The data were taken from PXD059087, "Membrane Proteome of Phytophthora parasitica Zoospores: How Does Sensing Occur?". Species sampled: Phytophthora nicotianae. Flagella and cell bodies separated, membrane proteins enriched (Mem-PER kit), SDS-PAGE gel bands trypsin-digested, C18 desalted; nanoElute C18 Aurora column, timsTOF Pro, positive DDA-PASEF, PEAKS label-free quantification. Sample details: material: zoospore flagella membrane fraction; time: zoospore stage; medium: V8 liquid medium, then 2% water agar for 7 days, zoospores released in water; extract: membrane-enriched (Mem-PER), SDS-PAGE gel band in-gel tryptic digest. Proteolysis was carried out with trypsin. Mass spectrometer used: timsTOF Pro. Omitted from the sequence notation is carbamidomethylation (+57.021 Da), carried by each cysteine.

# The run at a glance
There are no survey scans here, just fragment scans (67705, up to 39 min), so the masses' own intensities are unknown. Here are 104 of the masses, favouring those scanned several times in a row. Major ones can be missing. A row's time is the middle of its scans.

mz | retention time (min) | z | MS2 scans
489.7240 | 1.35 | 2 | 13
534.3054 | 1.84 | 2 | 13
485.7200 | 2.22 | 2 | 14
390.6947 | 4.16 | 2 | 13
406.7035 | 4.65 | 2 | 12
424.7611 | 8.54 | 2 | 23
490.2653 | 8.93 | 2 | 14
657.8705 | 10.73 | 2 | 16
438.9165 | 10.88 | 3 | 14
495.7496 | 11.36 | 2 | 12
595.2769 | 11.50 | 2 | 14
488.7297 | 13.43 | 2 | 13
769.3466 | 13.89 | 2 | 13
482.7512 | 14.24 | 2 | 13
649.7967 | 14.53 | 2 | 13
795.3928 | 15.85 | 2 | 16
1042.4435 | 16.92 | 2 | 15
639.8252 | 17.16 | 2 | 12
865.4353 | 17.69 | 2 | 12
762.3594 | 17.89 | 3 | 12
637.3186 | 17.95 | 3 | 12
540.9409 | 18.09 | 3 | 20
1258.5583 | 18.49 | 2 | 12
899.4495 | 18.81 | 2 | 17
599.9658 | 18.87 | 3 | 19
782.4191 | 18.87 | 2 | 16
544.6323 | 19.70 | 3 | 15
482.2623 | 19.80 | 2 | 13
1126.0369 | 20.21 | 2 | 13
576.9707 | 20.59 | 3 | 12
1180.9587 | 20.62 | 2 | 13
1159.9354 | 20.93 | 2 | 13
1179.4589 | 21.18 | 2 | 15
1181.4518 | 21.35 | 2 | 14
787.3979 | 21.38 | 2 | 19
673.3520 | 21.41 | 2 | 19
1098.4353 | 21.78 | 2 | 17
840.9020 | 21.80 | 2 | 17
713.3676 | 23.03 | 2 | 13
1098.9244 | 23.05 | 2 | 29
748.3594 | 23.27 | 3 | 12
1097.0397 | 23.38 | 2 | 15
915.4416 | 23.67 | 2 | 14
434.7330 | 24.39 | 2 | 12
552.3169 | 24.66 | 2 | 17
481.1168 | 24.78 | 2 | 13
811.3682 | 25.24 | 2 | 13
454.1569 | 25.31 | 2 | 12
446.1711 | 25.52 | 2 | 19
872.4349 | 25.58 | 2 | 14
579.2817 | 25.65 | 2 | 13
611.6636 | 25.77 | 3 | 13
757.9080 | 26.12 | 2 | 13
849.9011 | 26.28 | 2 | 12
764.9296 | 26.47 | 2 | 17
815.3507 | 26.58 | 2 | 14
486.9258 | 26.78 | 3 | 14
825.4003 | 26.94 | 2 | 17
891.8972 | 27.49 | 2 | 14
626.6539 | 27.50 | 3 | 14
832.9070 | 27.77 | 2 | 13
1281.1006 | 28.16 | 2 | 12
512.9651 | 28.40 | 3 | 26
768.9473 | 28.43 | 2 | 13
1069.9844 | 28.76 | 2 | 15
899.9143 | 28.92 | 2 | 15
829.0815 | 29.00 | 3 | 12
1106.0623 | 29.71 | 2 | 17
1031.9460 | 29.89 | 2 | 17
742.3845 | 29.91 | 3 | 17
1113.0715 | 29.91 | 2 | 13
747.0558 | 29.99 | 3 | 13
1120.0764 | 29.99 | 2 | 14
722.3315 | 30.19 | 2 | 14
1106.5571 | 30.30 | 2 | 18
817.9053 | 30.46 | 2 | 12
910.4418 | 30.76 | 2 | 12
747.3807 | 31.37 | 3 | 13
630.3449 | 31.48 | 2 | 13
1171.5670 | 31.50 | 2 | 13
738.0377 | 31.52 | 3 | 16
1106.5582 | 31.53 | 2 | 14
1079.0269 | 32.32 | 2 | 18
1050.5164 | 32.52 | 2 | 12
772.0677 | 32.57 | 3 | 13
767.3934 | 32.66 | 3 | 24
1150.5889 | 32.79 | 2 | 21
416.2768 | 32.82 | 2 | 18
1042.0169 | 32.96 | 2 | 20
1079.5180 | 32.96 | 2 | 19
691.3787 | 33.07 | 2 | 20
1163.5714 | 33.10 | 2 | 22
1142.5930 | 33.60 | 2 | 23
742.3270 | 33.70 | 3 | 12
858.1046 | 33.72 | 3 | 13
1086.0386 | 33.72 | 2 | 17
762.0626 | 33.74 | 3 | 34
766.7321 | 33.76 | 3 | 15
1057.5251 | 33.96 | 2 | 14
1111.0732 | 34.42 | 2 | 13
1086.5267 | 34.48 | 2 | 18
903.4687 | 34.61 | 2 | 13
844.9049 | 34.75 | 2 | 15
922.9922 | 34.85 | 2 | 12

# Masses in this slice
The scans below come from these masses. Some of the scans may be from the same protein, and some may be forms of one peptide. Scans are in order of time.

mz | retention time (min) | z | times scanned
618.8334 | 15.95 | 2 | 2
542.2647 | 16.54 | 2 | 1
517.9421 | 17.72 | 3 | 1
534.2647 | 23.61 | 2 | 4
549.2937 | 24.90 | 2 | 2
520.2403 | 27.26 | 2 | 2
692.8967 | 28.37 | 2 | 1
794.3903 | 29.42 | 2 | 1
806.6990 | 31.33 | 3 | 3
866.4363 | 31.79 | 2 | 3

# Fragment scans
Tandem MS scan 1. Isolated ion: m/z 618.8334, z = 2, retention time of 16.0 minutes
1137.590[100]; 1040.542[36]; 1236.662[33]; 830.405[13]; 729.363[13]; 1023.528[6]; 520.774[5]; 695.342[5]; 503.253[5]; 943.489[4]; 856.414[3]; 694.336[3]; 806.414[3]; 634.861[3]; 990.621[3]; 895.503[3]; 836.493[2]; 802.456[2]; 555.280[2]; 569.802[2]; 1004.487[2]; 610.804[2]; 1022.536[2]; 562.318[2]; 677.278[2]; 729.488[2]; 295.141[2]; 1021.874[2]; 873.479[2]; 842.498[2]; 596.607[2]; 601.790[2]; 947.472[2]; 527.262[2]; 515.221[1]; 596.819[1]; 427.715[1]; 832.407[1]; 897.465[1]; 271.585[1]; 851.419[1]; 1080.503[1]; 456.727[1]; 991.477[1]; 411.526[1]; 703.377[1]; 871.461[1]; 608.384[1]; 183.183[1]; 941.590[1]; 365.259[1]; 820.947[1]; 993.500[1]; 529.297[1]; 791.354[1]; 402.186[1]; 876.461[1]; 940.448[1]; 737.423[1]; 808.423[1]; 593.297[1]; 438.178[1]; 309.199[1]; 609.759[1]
Top hit: VPPLTPEQAER
Match confidence: near certain
Source protein: NADPH--hemoprotein reductase (AM587_10014095, A0A0W8CLM8)
Fragment assignments: 1137.590 = y10, 1040.542 = y9, 1236.662 = p, 830.405 = y7, 729.363 = y6, 520.774 = y9²⁺, 943.489 = y8, 1022.536 = y9-H2O

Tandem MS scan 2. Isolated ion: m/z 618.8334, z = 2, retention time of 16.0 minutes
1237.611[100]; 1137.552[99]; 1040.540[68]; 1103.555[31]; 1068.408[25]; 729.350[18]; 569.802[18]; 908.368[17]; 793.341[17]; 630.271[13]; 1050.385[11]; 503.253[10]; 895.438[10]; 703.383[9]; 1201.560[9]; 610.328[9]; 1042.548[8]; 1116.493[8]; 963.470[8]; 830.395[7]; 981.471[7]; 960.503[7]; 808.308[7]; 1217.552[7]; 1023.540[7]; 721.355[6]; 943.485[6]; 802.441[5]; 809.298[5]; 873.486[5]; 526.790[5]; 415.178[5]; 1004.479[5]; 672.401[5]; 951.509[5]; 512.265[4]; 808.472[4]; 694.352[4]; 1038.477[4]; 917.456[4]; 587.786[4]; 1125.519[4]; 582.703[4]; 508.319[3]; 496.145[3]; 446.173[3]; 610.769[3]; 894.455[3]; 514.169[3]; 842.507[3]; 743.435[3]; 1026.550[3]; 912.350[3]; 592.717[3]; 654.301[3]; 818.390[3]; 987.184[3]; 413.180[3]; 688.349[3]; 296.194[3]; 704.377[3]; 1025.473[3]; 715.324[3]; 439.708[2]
Same precursor as scan 1 and at about the same time. Recurring here: that scan's y6, y7, y8 and y9.
Top hit: VPPLTPEQAER
Match confidence: near certain
Source protein: NADPH--hemoprotein reductase (AM587_10014095, A0A0W8CLM8)
Fragment assignments: 1040.540 = y9, 729.350 = y6, 503.253 = y4, 610.328 = p-NH3²⁺, 830.395 = y7, 943.485 = y8, 512.265 = y9-NH3²⁺, 508.319 = b5

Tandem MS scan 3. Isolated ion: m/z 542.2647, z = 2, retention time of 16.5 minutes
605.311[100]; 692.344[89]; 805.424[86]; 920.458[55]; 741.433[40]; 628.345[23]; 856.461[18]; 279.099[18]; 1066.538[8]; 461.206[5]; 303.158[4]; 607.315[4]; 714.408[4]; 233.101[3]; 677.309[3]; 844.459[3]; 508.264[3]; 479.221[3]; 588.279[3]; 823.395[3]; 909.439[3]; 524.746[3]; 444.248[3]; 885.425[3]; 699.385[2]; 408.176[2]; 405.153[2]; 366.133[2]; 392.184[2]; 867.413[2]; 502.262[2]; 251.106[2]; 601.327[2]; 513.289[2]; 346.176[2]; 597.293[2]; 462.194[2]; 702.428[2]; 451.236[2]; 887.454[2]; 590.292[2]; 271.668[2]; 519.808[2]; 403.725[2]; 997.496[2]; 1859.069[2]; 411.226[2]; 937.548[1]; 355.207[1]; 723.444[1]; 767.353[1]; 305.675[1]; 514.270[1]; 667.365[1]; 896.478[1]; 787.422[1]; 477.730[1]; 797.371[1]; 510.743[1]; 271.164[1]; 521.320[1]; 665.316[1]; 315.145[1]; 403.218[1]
Top hit: YDLSPM[Oxidation]SVR
Match confidence: near certain
Source protein: Disulfide-isomerase 5-4 protein (AM587_10016182, A0A0W8B5L3)
Fragment assignments: 605.311 = y5, 692.344 = y6, 805.424 = y7, 920.458 = y8, 741.433 = y7-CH4SO, 628.345 = y6-CH4SO, 856.461 = y8-CH4SO, 279.099 = b2, 461.206 = b4-H2O, 303.158 = y5²⁺, 479.221 = b4, 588.279 = y5-NH3, 392.184 = b3, 251.106 = a2, 787.422 = y7-H2O, 403.218 = y7²⁺

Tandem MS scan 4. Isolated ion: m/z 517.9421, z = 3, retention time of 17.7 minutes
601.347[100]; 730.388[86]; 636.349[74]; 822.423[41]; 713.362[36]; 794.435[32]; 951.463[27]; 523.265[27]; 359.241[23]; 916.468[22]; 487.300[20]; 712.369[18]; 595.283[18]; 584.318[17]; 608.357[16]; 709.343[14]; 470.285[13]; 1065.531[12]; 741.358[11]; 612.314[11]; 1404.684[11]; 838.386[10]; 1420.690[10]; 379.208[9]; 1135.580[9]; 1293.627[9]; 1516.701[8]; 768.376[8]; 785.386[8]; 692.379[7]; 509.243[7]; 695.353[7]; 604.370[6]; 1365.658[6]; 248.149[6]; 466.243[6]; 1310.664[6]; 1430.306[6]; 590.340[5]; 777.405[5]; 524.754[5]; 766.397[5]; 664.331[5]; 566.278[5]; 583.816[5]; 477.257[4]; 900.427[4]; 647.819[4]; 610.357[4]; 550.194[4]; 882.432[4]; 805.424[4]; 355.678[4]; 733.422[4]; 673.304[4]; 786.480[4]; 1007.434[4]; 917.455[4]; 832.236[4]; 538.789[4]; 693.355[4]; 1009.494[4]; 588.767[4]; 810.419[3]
Top hit: IQHSGLWENQALR
Match confidence: near certain
Source protein: Glutamate/phenylalanine/leucine/valine/L-tryptophan dehydrogenase C-terminal domain-containing protein (L916_12665, W2ILT5)
Fragment assignments: 601.347 = y5, 730.388 = y6, 636.349 = b6, 822.423 = b7, 713.362 = y6-NH3, 794.435 = a7, 951.463 = b8, 523.265 = b5, 359.241 = y3, 916.468 = y7, 487.300 = y4, 712.369 = y6-H2O, 584.318 = y5-NH3, 608.357 = a6, 379.208 = b3, 1293.627 = y11-NH3, 466.243 = b4, 1310.664 = y11, 524.754 = b9-NH3²⁺

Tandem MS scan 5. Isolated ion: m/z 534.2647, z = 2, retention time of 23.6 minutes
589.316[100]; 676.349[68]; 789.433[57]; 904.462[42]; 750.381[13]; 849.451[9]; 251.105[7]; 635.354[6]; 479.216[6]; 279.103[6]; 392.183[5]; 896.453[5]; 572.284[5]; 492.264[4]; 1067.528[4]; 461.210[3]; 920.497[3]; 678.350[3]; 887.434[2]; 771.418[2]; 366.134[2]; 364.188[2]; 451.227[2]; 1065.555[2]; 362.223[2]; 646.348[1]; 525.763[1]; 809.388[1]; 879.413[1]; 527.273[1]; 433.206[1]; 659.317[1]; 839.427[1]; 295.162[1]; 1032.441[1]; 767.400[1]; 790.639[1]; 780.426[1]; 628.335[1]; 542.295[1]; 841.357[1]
Relative to scan 3, this peptide measures about 16.00 Da lighter. Shared peaks include scan 3's b2, b3 and b4. Moved by the same mass, divided by the ion's charge: scan 3's y5 to 589.316, y5²⁺ to 295.162, y6 to 676.349, y7 to 789.433, y8 to 904.462.
Top hit: YDLSPMSVR
Match confidence: near certain
Source protein: Disulfide-isomerase 5-4 protein (AM587_10016182, A0A0W8B5L3)
Fragment assignments: 589.316 = y5, 676.349 = y6, 789.433 = y7, 904.462 = y8, 251.105 = a2, 479.216 = b4, 279.103 = b2, 392.183 = b3, 572.284 = y5-NH3, 492.264 = y4, 1067.528 = p, 461.210 = b4-H2O, 887.434 = y8-NH3, 771.418 = y7-H2O, 364.188 = a3, 659.317 = y6-NH3, 295.162 = y5²⁺

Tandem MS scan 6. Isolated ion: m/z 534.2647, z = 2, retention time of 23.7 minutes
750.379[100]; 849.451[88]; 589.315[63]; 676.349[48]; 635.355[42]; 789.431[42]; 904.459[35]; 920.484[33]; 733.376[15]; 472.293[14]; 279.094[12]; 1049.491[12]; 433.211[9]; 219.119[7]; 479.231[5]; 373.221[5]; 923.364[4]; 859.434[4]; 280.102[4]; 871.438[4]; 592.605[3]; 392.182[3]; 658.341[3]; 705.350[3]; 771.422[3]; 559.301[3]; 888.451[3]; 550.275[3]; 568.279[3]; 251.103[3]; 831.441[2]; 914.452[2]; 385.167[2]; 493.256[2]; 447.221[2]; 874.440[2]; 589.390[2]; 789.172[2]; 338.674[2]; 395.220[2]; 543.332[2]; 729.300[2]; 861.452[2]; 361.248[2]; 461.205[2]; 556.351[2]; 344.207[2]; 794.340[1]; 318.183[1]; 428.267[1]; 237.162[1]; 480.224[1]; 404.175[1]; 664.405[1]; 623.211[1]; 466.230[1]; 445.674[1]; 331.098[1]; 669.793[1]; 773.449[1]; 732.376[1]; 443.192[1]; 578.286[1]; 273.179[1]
Same precursor as scan 5 and at about the same time. Recurring here: scan 5's b3, y5, y6, y7 and y8.
Top hit: YDLSPMSVR
Match confidence: near certain
Source protein: Disulfide-isomerase 5-4 protein (AM587_10016182, A0A0W8B5L3)
Fragment assignments: 589.315 = y5, 676.349 = y6, 789.431 = y7, 904.459 = y8, 279.094 = b2, 392.182 = b3, 658.341 = y6-H2O, 771.422 = y7-H2O, 251.103 = a2, 338.674 = y6²⁺, 395.220 = y7²⁺, 461.205 = b4-H2O, 794.340 = b7

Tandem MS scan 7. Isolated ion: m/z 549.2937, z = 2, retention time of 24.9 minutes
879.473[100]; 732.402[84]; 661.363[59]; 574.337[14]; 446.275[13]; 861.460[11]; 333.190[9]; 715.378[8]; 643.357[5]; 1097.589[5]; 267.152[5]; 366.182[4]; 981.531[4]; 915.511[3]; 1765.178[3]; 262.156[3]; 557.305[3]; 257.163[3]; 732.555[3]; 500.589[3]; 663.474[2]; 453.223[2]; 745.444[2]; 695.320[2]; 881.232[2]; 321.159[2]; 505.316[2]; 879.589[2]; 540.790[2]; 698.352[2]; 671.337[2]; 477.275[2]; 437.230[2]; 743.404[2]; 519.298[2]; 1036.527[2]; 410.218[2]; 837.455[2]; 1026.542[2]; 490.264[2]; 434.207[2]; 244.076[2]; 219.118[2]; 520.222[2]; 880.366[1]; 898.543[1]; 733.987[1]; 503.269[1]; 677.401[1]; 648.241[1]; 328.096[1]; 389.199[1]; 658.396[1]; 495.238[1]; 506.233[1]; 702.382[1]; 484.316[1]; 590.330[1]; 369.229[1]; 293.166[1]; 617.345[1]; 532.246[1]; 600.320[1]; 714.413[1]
Top hit: AFFASQLASR
Match confidence: near certain
Source protein: Glutamate/phenylalanine/leucine/valine/L-tryptophan dehydrogenase C-terminal domain-containing protein (L916_12665, W2ILT5)
Fragment assignments: 879.473 = y8, 732.402 = y7, 661.363 = y6, 574.337 = y5, 446.275 = y4, 861.460 = y8-H2O, 333.190 = y3, 715.378 = y7-NH3, 643.357 = y6-H2O, 366.182 = b3, 262.156 = y2, 557.305 = y5-NH3, 1026.542 = y9, 434.207 = internal FASQ, 219.118 = b2

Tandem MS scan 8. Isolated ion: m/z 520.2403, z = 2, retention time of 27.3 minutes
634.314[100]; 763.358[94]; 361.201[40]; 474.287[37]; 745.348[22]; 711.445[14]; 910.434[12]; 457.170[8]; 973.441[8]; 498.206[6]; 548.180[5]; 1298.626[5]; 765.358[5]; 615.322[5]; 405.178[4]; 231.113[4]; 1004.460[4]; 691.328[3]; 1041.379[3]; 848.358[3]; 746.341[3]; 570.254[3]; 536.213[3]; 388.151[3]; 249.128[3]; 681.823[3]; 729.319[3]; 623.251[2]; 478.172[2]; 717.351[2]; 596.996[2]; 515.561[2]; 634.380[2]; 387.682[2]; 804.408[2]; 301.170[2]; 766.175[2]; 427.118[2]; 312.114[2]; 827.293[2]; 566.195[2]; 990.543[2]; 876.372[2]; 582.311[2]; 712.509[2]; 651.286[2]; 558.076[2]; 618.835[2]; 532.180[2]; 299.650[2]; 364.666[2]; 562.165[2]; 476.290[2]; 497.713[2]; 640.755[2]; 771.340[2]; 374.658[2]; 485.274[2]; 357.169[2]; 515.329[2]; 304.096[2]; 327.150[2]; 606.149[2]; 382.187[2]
Top hit: EFECIWR
Match confidence: near certain
Source protein: Glutamate/phenylalanine/leucine/valine/L-tryptophan dehydrogenase C-terminal domain-containing protein (L916_12665, W2ILT5)
Fragment assignments: 634.314 = y4, 763.358 = y5, 361.201 = y2, 474.287 = y3, 745.348 = y5-H2O, 910.434 = y6, 548.180 = b4-H2O, 746.341 = y5-NH3, 388.151 = b3-H2O, 249.128 = a2, 566.195 = b4, 382.187 = y5²⁺

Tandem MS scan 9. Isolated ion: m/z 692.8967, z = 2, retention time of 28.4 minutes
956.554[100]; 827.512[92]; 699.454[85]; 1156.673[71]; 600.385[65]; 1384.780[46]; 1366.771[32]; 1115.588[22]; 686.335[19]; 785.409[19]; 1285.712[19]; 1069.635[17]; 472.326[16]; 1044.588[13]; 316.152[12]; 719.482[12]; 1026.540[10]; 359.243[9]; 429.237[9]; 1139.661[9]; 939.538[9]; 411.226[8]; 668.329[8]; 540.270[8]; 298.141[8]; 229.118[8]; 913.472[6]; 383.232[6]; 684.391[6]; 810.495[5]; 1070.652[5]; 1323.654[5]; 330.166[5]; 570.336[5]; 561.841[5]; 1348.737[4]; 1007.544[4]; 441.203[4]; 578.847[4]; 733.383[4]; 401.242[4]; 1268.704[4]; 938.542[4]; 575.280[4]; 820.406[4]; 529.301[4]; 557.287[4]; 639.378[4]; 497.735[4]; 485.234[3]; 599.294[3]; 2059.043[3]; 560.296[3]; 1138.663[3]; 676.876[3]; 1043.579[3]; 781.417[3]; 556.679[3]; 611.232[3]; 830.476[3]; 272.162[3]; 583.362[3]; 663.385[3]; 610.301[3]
Top hit: VESLEQVQIIAR
Match confidence: near certain
Source protein: NADPH--hemoprotein reductase (AM587_10014095, A0A0W8CLM8)
Fragment assignments: 956.554 = y8, 827.512 = y7, 699.454 = y6, 1156.673 = y10, 600.385 = y5, 1384.780 = p, 686.335 = b6, 785.409 = b7, 1285.712 = y11, 1069.635 = y9, 472.326 = y4, 316.152 = b3, 1026.540 = b9, 359.243 = y3, 429.237 = b4, 1139.661 = y10-NH3, 939.538 = y8-NH3, 411.226 = b4-H2O, 668.329 = b6-H2O, 540.270 = b5-H2O, 298.141 = b3-H2O, 229.118 = b2, 913.472 = b8, 684.391 = p-NH3²⁺, 810.495 = y7-NH3, 330.166 = internal ESL, 578.847 = y10²⁺, 401.242 = a4, 1268.704 = y11-NH3, 938.542 = y8-H2O, 485.234 = internal EQVQ, 1138.663 = y10-H2O, 583.362 = y5-NH3

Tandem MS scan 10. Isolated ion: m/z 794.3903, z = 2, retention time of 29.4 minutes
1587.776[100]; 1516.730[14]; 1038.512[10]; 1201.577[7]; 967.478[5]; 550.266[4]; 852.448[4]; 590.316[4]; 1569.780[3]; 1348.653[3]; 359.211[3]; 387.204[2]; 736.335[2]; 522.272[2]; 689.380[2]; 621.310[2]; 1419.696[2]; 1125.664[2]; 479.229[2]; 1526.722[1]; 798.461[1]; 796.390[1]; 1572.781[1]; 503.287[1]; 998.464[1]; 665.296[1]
Top hit: APAFYADYVSEVQK
Match confidence: near certain
Source protein: Glutamate/phenylalanine/leucine/valine/L-tryptophan dehydrogenase C-terminal domain-containing protein (L916_12665, W2ILT5)
Fragment assignments: 1587.776 = p, 1516.730 = y13, 1038.512 = y9, 1201.577 = y10, 967.478 = y8, 550.266 = b5, 852.448 = y7, 590.316 = y5, 1348.653 = y11, 359.211 = a4, 387.204 = b4, 736.335 = b7, 522.272 = a5, 689.380 = y6, 621.310 = b6, 1419.696 = y12, 479.229 = internal PAFY, 503.287 = y4, 998.464 = b9, 665.296 = internal PAFYAD

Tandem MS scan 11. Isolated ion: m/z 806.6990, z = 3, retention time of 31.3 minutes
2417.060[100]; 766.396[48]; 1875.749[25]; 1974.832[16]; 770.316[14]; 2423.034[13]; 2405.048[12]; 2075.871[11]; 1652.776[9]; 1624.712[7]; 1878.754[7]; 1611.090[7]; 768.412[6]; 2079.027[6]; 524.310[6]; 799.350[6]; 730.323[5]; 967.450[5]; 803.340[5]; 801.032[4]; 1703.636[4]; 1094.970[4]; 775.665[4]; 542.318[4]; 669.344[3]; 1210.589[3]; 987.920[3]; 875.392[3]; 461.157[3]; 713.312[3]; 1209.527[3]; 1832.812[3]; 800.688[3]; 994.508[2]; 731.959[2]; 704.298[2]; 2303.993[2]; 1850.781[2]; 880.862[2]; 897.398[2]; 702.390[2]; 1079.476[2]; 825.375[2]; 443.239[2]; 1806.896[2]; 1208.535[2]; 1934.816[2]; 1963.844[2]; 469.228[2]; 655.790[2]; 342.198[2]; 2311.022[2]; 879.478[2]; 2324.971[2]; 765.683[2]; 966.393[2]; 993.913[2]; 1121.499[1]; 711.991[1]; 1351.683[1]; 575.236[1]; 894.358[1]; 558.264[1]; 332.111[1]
Top hit: YTAHSNEYLETDDLPSIM[Oxidation]FR
Match confidence: very likely
Source protein: Disulfide-isomerase 5-4 protein (AM587_10016182, A0A0W8B5L3)
Fragment assignments: 766.396 = y6, 770.316 = b13²⁺, 803.340 = b7, 801.032 = p-NH3³⁺, 669.344 = y5, 1210.589 = y10, 875.392 = b15²⁺, 461.157 = internal ETDD, 800.688 = p-H2O³⁺, 994.508 = y8, 704.298 = b12-NH3²⁺, 1079.476 = b9, 1208.535 = b10, 469.228 = y3, 879.478 = y7, 966.393 = b8, 332.111 = internal TDD

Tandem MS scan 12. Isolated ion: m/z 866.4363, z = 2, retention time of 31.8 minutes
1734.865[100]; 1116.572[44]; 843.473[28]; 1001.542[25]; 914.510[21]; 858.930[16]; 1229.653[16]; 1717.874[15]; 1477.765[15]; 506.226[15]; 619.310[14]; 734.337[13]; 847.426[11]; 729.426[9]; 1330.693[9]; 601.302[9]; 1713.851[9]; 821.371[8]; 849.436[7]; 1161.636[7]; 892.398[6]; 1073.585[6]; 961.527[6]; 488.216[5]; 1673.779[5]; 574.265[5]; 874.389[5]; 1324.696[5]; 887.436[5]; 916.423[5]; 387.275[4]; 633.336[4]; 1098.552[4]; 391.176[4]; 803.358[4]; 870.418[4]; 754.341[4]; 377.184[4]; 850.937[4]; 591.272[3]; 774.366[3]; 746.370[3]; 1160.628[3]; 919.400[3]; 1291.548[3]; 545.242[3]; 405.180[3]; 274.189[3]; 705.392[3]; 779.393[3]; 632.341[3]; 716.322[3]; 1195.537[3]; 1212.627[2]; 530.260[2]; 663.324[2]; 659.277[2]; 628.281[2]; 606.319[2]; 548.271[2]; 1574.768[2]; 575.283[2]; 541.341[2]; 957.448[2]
Top hit: SGTYYSLLTNQLSER
Match confidence: very likely
Source protein: Glutamate/phenylalanine/leucine/valine/L-tryptophan dehydrogenase C-terminal domain-containing protein (L916_12665, W2ILT5)
Fragment assignments: 847.426 = y7, 1073.585 = y9, 754.341 = b7-H2O, 746.370 = y6, 1160.628 = y10, 632.341 = y5, 659.277 = b6

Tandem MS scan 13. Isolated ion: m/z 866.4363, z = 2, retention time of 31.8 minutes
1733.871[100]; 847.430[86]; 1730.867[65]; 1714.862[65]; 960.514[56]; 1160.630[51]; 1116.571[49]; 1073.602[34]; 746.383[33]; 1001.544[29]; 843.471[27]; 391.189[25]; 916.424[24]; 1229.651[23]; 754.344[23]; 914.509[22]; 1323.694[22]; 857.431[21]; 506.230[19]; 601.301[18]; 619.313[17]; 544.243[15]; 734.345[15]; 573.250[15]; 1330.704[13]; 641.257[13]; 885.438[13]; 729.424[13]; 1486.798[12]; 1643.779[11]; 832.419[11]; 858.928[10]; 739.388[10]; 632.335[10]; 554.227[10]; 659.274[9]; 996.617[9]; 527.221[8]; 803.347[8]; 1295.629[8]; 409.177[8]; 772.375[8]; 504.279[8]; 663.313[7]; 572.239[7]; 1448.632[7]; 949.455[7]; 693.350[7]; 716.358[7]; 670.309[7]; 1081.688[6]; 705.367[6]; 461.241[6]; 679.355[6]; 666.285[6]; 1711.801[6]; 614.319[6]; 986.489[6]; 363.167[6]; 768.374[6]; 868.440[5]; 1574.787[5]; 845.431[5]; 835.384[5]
The same precursor as scan 12 and at about the same time. The peaks in common include scan 12's b6, y5, y6, y7, y9 and y10.
Top hit: SGTYYSLLTNQLSER
Match confidence: near certain
Source protein: Glutamate/phenylalanine/leucine/valine/L-tryptophan dehydrogenase C-terminal domain-containing protein (L916_12665, W2ILT5)
Fragment assignments: 847.430 = y7, 960.514 = y8, 1160.630 = y10, 1073.602 = y9, 746.383 = y6, 391.189 = y3, 754.344 = b7-H2O, 1323.694 = y11, 857.431 = p-H2O²⁺, 544.243 = a5, 641.257 = b6-H2O, 885.438 = b8, 632.335 = y5, 554.227 = b5-H2O, 659.274 = b6, 409.177 = b4, 504.279 = y4, 572.239 = b5, 614.319 = y5-H2O, 986.489 = b9

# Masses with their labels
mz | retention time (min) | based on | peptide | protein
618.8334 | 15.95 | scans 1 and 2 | VPPLTPEQAER | NADPH--hemoprotein reductase (A0A0W8CLM8)
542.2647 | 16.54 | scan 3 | YDLSPM[Oxidation]SVR | Disulfide-isomerase 5-4 protein (A0A0W8B5L3)
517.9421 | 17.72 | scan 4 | IQHSGLWENQALR | Glutamate/phenylalanine/leucine/valine/L-tryptophan dehydrogenase C-terminal domain-containing protein (W2ILT5)
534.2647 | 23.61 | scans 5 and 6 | YDLSPMSVR | Disulfide-isomerase 5-4 protein (A0A0W8B5L3)
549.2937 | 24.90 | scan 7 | AFFASQLASR | Glutamate/phenylalanine/leucine/valine/L-tryptophan dehydrogenase C-terminal domain-containing protein (W2ILT5)
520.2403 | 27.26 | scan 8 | EFECIWR | Glutamate/phenylalanine/leucine/valine/L-tryptophan dehydrogenase C-terminal domain-containing protein (W2ILT5)
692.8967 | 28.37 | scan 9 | VESLEQVQIIAR | NADPH--hemoprotein reductase (A0A0W8CLM8)
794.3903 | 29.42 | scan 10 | APAFYADYVSEVQK | Glutamate/phenylalanine/leucine/valine/L-tryptophan dehydrogenase C-terminal domain-containing protein (W2ILT5)
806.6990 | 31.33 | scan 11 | YTAHSNEYLETDDLPSIM[Oxidation]FR | Disulfide-isomerase 5-4 protein (A0A0W8B5L3)
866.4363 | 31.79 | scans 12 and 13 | SGTYYSLLTNQLSER | Glutamate/phenylalanine/leucine/valine/L-tryptophan dehydrogenase C-terminal domain-containing protein (W2ILT5)

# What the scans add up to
- Scans 1, 2 and 9: 2 peptides of NADPH--hemoprotein reductase (AM587_10014095, A0A0W8CLM8). These scans cover residues 79-101 of its 1053 residues.
- Scans 3, 5, 6 and 11: 2 peptides of Disulfide-isomerase 5-4 protein (AM587_10016182, A0A0W8B5L3). These scans cover residues 396-424 of its 1499 residues.
- Scans 4, 7, 8, 10, 12 and 13: 5 peptides of Glutamate/phenylalanine/leucine/valine/L-tryptophan dehydrogenase C-terminal domain-containing protein (L916_12665, W2ILT5). These scans cover residues 898-911, 920-926, 931-945, 953-965 and 997-1006 of its 1032 residues.